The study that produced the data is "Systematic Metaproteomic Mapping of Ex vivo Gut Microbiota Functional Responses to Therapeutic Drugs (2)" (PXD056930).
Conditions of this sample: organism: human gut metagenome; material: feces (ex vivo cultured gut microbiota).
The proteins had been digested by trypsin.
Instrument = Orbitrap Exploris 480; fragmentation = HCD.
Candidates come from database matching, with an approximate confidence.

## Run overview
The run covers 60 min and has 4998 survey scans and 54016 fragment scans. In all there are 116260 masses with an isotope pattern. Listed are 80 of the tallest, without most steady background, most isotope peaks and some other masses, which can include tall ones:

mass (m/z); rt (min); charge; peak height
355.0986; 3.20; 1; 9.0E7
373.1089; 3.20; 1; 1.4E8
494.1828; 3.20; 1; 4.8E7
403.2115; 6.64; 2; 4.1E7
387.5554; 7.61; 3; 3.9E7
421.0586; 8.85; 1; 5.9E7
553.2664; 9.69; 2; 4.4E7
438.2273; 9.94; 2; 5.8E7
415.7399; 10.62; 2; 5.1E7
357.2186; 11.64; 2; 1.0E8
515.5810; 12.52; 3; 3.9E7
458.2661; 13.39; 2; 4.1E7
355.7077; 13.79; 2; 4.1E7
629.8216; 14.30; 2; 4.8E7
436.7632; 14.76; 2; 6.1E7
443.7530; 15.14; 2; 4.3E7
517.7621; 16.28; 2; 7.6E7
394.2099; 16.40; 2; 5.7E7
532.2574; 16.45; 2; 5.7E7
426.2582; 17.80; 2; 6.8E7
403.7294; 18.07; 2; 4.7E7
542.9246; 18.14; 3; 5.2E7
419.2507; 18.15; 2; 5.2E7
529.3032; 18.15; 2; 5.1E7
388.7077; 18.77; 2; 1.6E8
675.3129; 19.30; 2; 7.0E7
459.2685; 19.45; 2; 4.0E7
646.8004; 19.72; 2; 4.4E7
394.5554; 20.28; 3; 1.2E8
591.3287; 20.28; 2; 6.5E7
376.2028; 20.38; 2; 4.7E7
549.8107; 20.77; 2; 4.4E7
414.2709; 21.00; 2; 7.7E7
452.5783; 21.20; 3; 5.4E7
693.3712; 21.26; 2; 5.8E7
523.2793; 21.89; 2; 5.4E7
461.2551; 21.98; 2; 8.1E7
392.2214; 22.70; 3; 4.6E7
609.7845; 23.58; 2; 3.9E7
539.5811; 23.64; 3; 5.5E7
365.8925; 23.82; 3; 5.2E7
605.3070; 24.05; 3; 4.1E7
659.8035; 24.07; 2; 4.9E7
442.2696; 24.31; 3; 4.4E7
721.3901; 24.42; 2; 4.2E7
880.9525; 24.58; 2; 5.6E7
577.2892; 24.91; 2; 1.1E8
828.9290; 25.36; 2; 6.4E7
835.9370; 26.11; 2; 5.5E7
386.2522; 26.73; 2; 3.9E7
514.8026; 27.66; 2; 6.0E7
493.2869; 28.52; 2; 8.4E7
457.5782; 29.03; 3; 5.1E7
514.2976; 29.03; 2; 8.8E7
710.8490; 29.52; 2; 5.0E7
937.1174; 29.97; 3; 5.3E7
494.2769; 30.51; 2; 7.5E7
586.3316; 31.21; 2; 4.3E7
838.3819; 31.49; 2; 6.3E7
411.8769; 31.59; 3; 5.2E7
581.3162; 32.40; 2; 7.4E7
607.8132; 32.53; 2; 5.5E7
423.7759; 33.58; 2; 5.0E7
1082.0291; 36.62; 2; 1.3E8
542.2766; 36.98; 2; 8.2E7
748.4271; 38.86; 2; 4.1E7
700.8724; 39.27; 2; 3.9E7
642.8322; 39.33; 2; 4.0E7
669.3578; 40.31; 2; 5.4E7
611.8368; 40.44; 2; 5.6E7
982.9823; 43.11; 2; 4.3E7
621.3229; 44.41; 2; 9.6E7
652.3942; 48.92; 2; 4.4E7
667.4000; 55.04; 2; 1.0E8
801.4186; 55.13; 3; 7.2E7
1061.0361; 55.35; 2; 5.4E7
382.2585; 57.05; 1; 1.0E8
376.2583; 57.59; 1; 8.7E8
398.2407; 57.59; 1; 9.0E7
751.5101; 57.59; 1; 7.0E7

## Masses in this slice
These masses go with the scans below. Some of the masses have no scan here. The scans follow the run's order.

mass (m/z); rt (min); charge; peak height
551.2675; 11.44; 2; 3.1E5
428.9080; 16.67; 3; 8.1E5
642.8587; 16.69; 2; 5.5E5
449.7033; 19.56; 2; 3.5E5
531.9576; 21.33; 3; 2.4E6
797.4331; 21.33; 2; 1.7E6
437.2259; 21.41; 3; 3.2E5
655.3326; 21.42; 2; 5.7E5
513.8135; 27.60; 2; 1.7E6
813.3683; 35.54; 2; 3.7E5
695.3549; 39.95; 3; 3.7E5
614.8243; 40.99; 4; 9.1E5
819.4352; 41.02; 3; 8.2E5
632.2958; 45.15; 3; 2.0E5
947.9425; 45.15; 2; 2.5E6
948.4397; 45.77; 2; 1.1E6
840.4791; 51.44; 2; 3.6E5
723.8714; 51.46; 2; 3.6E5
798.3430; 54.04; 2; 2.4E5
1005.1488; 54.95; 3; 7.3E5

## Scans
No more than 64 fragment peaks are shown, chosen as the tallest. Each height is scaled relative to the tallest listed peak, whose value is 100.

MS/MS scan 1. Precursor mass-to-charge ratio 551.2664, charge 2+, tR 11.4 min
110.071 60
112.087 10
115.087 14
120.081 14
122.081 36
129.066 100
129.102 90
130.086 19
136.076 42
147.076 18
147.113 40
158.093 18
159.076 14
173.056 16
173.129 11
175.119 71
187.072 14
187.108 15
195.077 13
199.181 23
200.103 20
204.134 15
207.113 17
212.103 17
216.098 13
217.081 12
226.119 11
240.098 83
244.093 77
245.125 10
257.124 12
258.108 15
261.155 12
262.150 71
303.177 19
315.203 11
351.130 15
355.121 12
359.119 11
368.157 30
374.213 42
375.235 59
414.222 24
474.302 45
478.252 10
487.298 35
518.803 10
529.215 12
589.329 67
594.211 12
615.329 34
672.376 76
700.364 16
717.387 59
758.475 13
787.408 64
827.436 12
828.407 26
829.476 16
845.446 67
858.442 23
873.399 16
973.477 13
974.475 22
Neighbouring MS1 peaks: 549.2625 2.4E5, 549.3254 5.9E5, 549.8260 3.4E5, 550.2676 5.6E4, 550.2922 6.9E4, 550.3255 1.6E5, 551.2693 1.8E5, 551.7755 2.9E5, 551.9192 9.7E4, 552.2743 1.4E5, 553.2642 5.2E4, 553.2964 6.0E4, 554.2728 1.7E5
Assigned peaks:
  112.087 imm(R-NH3)
  129.066 b2
  158.093 y1-NH3
  175.119 y1
  200.103 int. AGA
  216.098 a3
  244.093 b3
  303.177 y3
  359.119 int. GDAD
  374.213 y4
  487.298 y5
  672.376 y7
  787.408 y8
  858.442 y9
  973.477 y10
Proposed peptides: {"AGDADGQLAGAR": 0.99}

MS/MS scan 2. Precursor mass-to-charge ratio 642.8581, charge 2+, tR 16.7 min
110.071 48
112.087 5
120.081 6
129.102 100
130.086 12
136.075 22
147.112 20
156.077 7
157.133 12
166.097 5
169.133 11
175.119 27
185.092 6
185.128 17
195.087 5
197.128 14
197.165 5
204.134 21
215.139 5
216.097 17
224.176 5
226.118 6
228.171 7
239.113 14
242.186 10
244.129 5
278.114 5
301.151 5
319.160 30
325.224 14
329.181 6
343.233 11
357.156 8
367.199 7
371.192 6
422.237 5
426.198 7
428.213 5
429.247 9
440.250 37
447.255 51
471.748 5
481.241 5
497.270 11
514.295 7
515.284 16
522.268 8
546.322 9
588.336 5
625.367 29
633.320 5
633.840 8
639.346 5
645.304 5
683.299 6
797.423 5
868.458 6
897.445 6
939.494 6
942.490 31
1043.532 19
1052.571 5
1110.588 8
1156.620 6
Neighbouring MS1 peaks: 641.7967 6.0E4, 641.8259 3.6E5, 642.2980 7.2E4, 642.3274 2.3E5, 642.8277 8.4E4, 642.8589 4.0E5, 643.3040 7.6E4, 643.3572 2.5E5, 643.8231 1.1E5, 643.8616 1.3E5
Assigned peaks:
  129.102 y1-H2O
  130.086 y1-NH3
  147.112 y1
  224.176 b2-H2O
  242.186 b2
  325.224 b3-H2O
  343.233 b3
  471.748 y8^2
  522.268 y9^2
  588.336 y5
  942.490 y8
  1043.532 y9
  1156.620 y10
Proposed peptides: {"KLTPEQAEQIK": 0.99}

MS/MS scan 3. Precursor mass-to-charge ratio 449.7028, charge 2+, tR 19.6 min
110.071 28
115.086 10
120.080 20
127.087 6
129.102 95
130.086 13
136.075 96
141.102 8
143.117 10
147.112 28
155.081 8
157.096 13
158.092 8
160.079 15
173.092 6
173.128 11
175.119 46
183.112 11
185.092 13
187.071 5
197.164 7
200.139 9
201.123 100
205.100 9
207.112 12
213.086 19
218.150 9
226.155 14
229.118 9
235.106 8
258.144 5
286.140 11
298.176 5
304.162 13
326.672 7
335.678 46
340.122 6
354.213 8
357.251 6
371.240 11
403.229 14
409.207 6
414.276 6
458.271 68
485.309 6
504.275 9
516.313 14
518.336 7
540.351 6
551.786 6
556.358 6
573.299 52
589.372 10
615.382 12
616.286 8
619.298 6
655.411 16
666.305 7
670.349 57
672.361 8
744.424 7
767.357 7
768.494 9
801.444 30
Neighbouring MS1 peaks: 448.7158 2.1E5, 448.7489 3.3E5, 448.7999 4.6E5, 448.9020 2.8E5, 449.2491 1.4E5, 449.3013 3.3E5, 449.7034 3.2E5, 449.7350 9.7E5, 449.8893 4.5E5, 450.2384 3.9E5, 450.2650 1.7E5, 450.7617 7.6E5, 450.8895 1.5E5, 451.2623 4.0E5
Assigned peaks:
  120.080 imm(F)
  129.102 y1-H2O
  130.086 y1-NH3
  147.112 y1
  205.100 a2
  409.207 y3
  666.305 y6
  767.357 y7
Proposed peptides: {"MTAADFDK": 0.90}
Another precursor seems to contribute: KLVAAGPKL, charge 2, m/z 448.80; its peaks: y3 357.251, y5 485.309, b6 540.351, y7 655.411, y8 768.494

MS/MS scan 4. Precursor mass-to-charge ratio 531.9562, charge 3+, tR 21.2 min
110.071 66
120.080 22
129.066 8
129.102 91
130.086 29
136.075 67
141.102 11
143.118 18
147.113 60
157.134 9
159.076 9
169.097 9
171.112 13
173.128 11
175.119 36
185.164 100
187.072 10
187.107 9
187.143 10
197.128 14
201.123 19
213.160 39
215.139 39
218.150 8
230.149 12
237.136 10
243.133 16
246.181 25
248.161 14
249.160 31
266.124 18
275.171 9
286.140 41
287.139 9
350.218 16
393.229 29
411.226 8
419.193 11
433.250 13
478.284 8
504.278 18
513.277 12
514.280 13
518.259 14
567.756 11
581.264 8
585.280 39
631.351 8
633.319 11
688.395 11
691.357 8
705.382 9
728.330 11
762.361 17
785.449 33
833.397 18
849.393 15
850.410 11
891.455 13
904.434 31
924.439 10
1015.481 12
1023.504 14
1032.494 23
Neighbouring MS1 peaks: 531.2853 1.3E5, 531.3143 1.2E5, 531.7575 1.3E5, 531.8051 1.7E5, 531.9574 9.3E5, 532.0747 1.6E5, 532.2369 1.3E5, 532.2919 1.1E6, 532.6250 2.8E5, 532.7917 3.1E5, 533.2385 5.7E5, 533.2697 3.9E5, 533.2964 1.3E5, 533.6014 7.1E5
Assigned peaks:
  110.071 imm(H)
  129.102 y1-H2O
  130.086 y1-NH3
  147.113 y1
  185.164 a2
  201.123 y2-NH3
  213.160 b2
  218.150 y2
  275.171 y3
  350.218 int. LVH
  504.278 y6
  585.280 y12^2
  633.319 y7
  691.357 y14^2
  762.361 y8
  833.397 y9
  904.434 y10
  1032.494 y11
Proposed peptides: {"IVLVHQAAEEAGTGAK": 0.99}

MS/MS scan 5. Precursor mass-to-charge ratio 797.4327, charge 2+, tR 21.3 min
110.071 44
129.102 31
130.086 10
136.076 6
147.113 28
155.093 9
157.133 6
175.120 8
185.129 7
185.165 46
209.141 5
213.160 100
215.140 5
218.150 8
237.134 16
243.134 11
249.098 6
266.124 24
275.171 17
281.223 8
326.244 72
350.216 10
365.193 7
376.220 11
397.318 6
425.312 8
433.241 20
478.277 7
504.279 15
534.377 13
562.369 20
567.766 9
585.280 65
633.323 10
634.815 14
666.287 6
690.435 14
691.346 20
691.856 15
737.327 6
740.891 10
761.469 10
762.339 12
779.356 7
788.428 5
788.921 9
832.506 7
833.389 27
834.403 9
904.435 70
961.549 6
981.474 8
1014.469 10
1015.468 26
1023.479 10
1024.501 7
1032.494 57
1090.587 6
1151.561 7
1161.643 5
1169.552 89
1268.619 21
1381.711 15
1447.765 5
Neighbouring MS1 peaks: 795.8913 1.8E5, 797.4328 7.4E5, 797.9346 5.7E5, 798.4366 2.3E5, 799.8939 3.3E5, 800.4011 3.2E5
The same neutral mass as scan 4, in a different charge state and at about the same time. The peaks in common include scan 4's y2, y3, y6, y7, y9, y10, y11 and y12^2.
Assigned peaks:
  110.071 imm(H)
  129.102 y1-H2O
  130.086 y1-NH3
  147.113 y1
  185.165 a2
  209.141 int. VH-CO
  213.160 b2
  218.150 y2
  237.134 int. VH
  266.124 int. HQ
  275.171 y3
  326.244 b3
  350.216 int. LVH
  365.193 int. VHQ
  376.220 y4
  397.318 a4
  425.312 b4
  433.241 y5
  478.277 int. LVHQ
  504.279 y6
  534.377 a5
  562.369 b5
  585.280 y12^2
  633.323 y7
  634.815 y13^2
  690.435 b6
  740.891 y15^2
  761.469 b7
  788.428 prec-H2O^2
  788.921 prec-NH3^2
  832.506 b8
  833.389 y9
  904.435 y10
  961.549 b9
  1015.468 y11-NH3
  1032.494 y11
  1090.587 b10
  1169.552 y12
  1268.619 y13
  1381.711 y14
  1447.765 b15
Proposed peptides: {"IVLVHQAAEEAGTGAK": 0.99}

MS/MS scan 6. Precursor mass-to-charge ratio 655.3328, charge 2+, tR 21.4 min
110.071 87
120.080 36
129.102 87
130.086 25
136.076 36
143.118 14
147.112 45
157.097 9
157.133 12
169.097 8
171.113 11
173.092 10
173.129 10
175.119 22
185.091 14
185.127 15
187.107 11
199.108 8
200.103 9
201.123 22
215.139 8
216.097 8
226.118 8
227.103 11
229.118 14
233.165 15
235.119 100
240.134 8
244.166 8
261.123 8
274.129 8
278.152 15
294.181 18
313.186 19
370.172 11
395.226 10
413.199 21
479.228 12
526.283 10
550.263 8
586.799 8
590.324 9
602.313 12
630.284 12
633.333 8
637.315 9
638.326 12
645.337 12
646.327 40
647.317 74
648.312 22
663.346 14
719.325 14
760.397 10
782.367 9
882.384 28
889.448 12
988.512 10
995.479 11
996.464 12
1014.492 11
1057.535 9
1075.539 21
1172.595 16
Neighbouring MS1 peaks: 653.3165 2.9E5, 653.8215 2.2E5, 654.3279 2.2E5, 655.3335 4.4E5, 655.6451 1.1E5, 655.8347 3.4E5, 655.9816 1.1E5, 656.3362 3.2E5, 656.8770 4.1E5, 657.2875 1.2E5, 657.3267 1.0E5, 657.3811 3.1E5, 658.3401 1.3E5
Assigned peaks:
  110.071 imm(H)
  129.102 y1-H2O
  130.086 y1-NH3
  147.112 y1
  157.097 int. PS-CO
  169.097 int. PA
  185.091 int. PS
  187.107 int. SV
  201.123 int. VE-CO
  229.118 int. VE
  235.119 b2
  261.123 y2-NH3
  278.152 y2
  370.172 int. PASN
  413.199 int. PSVE
  479.228 y4
  526.283 int. PSVEI
  550.263 b5
  586.799 y11^2
  630.284 y6-NH3
  645.337 b6-H2O
  646.327 prec-H2O^2
  647.317 y6
  663.346 b6
  760.397 b7
  889.448 y8
  988.512 y9
  1014.492 b10-H2O
  1057.535 y10-H2O
  1075.539 y10
  1172.595 y11
Proposed peptides: {"HPSVEIPASNMK": 0.99}

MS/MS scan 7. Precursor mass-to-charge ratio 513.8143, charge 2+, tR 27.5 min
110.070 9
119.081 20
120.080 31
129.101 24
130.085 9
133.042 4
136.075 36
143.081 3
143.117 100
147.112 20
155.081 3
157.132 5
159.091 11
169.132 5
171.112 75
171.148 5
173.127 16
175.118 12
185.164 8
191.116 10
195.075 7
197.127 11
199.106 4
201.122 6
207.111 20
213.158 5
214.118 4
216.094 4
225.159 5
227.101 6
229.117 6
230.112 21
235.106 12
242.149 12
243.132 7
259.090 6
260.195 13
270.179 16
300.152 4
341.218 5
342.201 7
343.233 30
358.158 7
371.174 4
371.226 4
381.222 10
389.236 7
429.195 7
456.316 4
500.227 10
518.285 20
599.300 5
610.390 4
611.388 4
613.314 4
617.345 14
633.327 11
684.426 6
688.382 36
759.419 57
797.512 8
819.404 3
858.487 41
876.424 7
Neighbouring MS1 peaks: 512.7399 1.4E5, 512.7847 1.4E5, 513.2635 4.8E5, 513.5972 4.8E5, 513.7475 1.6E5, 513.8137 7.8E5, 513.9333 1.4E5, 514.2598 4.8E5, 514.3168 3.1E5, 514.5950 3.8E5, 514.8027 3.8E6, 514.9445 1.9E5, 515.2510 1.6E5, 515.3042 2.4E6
Assigned peaks:
  129.101 y1-H2O
  130.085 y1-NH3
  147.112 y1
  230.112 b2
  343.233 y3
  456.316 y4
  684.426 y6
  797.512 y7
Proposed peptides: {"TQIEVIPVK": 0.70}

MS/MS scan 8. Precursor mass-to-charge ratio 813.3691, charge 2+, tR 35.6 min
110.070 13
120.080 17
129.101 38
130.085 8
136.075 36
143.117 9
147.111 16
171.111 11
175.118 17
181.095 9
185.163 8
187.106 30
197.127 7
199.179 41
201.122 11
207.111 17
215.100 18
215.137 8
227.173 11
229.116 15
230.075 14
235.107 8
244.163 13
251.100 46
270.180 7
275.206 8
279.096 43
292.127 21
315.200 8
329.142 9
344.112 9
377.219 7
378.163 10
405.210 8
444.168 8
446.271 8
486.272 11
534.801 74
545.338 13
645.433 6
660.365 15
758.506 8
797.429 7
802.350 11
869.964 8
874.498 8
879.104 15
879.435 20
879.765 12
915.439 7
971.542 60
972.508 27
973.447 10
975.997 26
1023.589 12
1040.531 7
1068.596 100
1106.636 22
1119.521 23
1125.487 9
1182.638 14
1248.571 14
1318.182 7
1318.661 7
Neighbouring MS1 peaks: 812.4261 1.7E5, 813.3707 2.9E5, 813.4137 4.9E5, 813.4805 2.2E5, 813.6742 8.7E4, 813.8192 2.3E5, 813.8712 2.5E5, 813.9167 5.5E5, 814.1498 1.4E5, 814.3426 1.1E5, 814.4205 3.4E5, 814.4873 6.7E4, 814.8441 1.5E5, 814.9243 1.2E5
Assigned peaks:
  120.080 imm(F)
  129.101 y1-H2O
  130.085 y1-NH3
  136.075 imm(Y)
  147.111 y1
  244.163 y2
  251.100 a2
  279.096 b2
  315.200 y3
  378.163 b3
  802.350 y7
  915.439 y8
  1119.521 y10
  1248.571 y11
Proposed peptides: {"DYVEFGLNEEDAPK": 0.99}
Another precursor seems to contribute: DVNDNPPTLDVASLR, charge 2, m/z 813.41; its peaks: y1 175.118, b2 215.100, b3 329.142, b4 444.168, y4 446.271, y5 545.338, y6 660.365, y9 971.542, y10 1068.596, y11 1182.638

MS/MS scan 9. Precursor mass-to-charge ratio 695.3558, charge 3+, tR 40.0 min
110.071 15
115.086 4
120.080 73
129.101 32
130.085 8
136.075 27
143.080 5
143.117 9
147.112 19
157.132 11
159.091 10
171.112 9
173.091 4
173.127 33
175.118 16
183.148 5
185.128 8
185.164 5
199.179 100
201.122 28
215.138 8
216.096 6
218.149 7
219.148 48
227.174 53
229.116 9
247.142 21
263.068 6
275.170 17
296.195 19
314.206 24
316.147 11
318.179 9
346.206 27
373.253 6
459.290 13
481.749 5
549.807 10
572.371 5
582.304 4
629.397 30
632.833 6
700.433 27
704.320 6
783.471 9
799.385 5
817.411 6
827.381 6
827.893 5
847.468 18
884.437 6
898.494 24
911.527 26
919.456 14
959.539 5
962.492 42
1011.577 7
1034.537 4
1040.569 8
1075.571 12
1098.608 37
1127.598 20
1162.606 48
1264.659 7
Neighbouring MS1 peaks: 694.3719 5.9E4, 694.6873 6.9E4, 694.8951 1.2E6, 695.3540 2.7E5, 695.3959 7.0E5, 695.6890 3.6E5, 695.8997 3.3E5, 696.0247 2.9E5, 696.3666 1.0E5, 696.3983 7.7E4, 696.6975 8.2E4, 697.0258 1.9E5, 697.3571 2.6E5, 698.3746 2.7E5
Assigned peaks:
  110.071 imm(H)
  120.080 imm(F)
  175.118 y1
  219.148 a2
  247.142 b2
  318.179 b3
  373.253 y3
  632.833 y11^2
  911.527 y8
  919.456 y16^2
  1040.569 y9
  1127.598 y10
  1264.659 y11
Proposed peptides: {"FVALMEEHSEPLNVDVVR": 0.90}
Another precursor seems to contribute: ILSLDM(+15.99)AGLIAGAK, charge 2, m/z 694.90; its peaks: y1 147.112, y2 218.149, b2 227.174, y3 275.170, b3 314.206, y4 346.206, y5 459.290, y6 572.371, y7 629.397, y8 700.433, b8 817.411, y9 847.468, y10 962.492, y11 1075.571, y12 1162.606

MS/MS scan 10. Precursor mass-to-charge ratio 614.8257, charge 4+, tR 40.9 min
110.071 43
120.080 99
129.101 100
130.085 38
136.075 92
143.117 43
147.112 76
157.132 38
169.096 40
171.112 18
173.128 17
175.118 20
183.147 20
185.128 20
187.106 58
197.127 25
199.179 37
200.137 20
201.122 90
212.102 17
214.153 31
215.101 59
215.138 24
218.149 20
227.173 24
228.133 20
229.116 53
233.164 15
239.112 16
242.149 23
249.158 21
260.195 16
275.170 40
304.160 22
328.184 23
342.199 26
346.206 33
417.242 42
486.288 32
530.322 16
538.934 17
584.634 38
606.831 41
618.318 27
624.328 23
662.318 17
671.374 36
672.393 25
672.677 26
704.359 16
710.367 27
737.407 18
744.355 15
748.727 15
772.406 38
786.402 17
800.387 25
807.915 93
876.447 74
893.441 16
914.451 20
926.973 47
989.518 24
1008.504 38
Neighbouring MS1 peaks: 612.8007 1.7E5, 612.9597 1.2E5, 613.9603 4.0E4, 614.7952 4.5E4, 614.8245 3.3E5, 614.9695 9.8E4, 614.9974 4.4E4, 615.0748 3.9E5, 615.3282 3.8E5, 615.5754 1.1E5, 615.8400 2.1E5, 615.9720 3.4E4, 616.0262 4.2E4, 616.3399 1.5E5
Assigned peaks:
  110.071 imm(H)
  129.101 y1-H2O
  130.085 y1-NH3
  136.075 imm(Y)
  147.112 y1
  157.132 int. LA-CO
  185.128 int. LA
  187.106 a2
  199.179 int. IL-CO
  200.137 y2-H2O
  201.122 y2-NH3
  215.101 b2
  218.149 y2
  227.173 int. IL
  229.116 int. DI
  239.112 int. TH
  275.170 y3
  328.184 b3
  342.199 int. DIL
  346.206 y4
  417.242 y5
  530.322 y6
  584.634 y18^3
  618.318 y19^3
  671.374 y14^2
  672.393 y8
  672.677 y20^3
  704.359 b20^3
  710.367 y21^3
  772.406 y16^2
  786.402 y23^3
  807.915 y17^2
  876.447 y18^2
  926.973 y19^2
  1008.504 y20^2
Proposed peptides: {"VDILYTHASDDRVLADAAIAAGAK": 0.99}

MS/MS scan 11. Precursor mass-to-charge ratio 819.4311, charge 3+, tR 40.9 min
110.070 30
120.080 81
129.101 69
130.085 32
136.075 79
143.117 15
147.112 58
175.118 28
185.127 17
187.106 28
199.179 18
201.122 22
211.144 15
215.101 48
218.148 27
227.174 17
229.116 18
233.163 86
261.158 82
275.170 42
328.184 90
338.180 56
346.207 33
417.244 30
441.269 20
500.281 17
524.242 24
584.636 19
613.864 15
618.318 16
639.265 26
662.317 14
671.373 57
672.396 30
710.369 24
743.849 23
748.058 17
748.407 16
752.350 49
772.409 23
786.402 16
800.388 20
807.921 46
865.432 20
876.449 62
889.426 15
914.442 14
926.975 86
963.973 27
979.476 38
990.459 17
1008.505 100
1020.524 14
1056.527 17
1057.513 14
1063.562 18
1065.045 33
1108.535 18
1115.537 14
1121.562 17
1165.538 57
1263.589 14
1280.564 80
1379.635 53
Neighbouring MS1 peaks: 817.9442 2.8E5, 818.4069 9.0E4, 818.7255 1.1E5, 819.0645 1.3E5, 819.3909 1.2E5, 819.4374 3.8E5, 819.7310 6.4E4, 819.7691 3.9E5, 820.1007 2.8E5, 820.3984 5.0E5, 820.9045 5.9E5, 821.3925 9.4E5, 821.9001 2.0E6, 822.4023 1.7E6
The same neutral mass as scan 10, at another charge and at about the same time. The peaks in common include that scan's y14^2, y16^2, y17^2, y18^2, y19^2, y20^2, y21^3 and y23^3.
Assigned peaks:
  110.070 imm(H)
  129.101 y1-H2O
  130.085 y1-NH3
  136.075 imm(Y)
  147.112 y1
  185.127 int. LA
  187.106 a2
  199.179 int. IL-CO
  201.122 y2-NH3
  215.101 b2
  218.148 y2
  227.174 int. IL
  229.116 int. DI
  275.170 y3
  328.184 b3
  346.207 y4
  417.244 y5
  441.269 b4
  613.864 y13^2
  671.373 y14^2
  672.396 y8
  710.369 y21^3
  748.058 y22^3
  772.409 y16^2
  786.402 y23^3
  807.921 y17^2
  876.449 y18^2
  926.975 y19^2
  963.973 b18^2
  1008.505 y20^2
  1020.524 b19^2
  1056.527 y21-NH3^2
  1065.045 y21^2
  1115.537 b10
Proposed peptides: {"VDILYTHASDDRVLADAAIAAGAK": 0.99}

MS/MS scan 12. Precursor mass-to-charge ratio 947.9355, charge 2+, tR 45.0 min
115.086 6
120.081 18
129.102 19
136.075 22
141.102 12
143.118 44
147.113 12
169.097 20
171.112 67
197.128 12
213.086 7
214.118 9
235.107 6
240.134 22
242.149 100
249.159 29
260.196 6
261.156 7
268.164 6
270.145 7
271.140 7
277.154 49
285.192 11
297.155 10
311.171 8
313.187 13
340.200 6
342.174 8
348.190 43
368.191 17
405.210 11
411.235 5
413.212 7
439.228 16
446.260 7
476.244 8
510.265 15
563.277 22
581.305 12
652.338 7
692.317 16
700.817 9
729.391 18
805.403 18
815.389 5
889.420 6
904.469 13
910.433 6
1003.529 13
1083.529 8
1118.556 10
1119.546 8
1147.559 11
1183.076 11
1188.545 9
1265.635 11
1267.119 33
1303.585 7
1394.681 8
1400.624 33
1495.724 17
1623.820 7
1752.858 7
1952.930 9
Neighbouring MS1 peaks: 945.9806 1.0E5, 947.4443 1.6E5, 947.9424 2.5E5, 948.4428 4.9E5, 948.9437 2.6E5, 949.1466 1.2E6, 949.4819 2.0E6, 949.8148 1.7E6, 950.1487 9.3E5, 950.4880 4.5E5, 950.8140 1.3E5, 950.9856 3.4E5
Assigned peaks:
  120.081 imm(F)
  129.102 y1-H2O
  136.075 imm(Y)
  147.113 y1
  249.159 a2
  260.196 y2
  277.154 b2
  348.190 b3
  446.260 y4
  700.817 y12^2
  729.391 y6
  889.420 y7
  1188.545 y10
  1400.624 y12
Proposed peptides: {"IYAFPDANNC(+57.02)PWGELK": 0.90}

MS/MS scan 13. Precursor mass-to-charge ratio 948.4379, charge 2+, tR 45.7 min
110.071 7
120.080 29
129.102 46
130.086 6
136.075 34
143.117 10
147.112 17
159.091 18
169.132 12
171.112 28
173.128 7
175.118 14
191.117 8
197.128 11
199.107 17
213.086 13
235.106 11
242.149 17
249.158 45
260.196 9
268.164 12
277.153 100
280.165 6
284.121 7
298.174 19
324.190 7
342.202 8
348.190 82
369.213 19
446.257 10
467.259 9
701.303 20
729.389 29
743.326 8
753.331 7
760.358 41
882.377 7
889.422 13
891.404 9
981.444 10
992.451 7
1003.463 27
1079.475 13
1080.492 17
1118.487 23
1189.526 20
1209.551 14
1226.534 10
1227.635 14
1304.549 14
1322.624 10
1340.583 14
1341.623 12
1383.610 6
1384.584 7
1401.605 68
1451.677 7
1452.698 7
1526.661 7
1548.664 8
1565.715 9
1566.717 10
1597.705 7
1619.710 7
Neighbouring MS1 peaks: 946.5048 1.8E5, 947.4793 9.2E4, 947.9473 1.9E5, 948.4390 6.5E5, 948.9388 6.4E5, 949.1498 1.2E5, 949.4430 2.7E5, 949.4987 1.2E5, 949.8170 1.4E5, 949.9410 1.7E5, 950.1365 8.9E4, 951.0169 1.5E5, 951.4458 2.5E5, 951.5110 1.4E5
Compared with scan 12, this peptide measures about 1.00 Da heavier. Recurring here: that scan's b2, b3, y1, y2, y4, y6 and y7. Shifted by that mass, divided by the ion's charge: scan 12's y10 to 1189.526, y12 to 1401.605, y12^2 to 701.303.
Assigned peaks:
  120.080 imm(F)
  129.102 y1-H2O
  130.086 y1-NH3
  136.075 imm(Y)
  147.112 y1
  159.091 imm(W)
  213.086 int. PD
  235.106 int. YA
  249.158 a2
  260.196 y2
  277.153 b2
  284.121 int. PDA
  348.190 b3
  446.257 y4
  701.303 y12^2
  729.389 y6
  760.358 b7-H2O
  889.422 y7
  1003.463 y8
  1118.487 y9
  1189.526 y10
  1304.549 y11
  1384.584 y12-NH3
  1401.605 y12
  1548.664 y13
  1619.710 y14
Proposed peptides: {"IYAFPDAN(+0.98)NC(+57.02)PWGELK": 0.95}

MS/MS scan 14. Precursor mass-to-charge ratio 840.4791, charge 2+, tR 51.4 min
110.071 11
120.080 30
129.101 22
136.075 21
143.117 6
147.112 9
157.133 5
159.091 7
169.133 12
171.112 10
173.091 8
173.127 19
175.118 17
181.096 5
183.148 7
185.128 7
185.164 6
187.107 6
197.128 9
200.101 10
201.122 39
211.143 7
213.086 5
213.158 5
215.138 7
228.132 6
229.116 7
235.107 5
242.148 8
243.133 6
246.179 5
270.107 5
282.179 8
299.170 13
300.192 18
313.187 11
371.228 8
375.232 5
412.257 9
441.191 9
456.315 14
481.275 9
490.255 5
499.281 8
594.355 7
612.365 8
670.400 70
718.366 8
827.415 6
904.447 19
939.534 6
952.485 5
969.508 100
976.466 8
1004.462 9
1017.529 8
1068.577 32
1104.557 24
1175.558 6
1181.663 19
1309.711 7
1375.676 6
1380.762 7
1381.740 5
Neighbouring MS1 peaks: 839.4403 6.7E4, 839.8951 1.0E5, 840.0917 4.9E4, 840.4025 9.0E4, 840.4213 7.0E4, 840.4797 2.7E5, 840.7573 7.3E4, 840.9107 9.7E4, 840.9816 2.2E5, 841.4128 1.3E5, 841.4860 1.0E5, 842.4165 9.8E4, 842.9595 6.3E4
Assigned peaks:
  143.117 int. VA-CO
  159.091 imm(W)
  169.133 int. VP-CO
  171.112 int. VA
  173.127 a2
  175.118 y1
  185.164 int. IV-CO
  197.128 int. VP
  200.101 int. AQ
  201.122 b2
  213.086 int. DP
  213.158 int. IV
  242.148 int. QL
  282.179 b3-H2O
  299.170 int. VAQ
  300.192 b3
  313.187 int. AQL
  371.228 b4
  481.275 b5-H2O
  499.281 b5
  594.355 b6-H2O
  612.365 b6
  670.400 y5
  952.485 y8-NH3
  969.508 y8
  1068.577 y9
  1181.663 y10
  1309.711 y11
  1380.762 y12
Proposed peptides: {"SIVAQLVPSDPVWLR": 0.99}

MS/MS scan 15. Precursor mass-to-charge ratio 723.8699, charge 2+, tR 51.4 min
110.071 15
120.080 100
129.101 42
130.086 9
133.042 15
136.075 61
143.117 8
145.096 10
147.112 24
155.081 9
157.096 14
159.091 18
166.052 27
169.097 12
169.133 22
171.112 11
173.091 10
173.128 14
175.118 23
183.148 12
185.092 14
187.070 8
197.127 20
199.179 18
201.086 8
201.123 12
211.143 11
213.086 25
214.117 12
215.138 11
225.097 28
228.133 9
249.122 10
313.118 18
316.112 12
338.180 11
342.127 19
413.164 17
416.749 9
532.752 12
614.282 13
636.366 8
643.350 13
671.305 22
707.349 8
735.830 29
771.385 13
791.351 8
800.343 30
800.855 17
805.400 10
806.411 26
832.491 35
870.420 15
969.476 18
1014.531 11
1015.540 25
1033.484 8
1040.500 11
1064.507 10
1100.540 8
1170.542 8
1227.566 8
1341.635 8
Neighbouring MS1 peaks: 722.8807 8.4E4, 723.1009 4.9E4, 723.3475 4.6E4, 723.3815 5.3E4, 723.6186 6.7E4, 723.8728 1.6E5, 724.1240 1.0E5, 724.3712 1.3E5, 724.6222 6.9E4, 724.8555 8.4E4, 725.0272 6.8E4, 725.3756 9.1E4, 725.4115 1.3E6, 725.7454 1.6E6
Assigned peaks: none made
Proposed peptides: not identified

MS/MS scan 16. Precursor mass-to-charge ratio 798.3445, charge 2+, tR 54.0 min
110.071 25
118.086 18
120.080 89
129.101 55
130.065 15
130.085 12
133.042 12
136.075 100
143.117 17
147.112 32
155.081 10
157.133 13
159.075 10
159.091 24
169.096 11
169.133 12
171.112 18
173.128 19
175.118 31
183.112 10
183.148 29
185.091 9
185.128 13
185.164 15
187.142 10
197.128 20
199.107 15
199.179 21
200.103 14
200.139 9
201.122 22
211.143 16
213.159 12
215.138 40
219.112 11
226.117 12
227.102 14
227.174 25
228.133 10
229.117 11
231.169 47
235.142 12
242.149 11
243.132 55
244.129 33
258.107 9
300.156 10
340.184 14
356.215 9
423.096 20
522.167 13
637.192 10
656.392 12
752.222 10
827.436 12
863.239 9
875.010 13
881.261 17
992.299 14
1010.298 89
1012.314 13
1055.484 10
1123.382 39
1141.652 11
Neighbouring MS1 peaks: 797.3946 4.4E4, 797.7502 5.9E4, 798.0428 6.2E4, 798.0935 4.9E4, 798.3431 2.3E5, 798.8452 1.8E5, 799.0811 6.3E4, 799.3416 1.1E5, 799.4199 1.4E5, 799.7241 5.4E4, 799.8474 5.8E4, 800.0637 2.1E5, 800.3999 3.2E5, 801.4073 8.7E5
Assigned peaks:
  118.086 y1
  133.042 a1
  213.159 y2-H2O
  231.169 y2
  356.215 int. ELL
  423.096 b3
  522.167 b4
  637.192 b5
  752.222 b6
  863.239 b7-H2O
  881.261 b7
  992.299 b8-H2O
  1010.298 b8
  1123.382 b9
Proposed peptides: {"C(+57.02)DM(+15.99)VDDEELLELV": 0.99}

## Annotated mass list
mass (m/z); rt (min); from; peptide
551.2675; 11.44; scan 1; AGDADGQLAGAR
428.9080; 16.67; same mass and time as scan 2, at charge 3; KLTPEQAEQIK
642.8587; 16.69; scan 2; KLTPEQAEQIK
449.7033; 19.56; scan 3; MTAADFDK
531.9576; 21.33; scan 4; IVLVHQAAEEAGTGAK
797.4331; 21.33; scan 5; IVLVHQAAEEAGTGAK
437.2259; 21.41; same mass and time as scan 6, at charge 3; HPSVEIPASNMK
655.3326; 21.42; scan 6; HPSVEIPASNMK
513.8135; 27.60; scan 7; TQIEVIPVK (uncertain)
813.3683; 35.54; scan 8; DYVEFGLNEEDAPK
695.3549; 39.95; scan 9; FVALMEEHSEPLNVDVVR
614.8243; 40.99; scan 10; VDILYTHASDDRVLADAAIAAGAK
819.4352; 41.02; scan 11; VDILYTHASDDRVLADAAIAAGAK
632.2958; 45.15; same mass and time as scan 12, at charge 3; IYAFPDANNC(+57.02)PWGELK
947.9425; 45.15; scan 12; IYAFPDANNC(+57.02)PWGELK
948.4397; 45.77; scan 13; IYAFPDAN(+0.98)NC(+57.02)PWGELK
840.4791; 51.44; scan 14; SIVAQLVPSDPVWLR
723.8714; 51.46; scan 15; unknown
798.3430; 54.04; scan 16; C(+57.02)DM(+15.99)VDDEELLELV
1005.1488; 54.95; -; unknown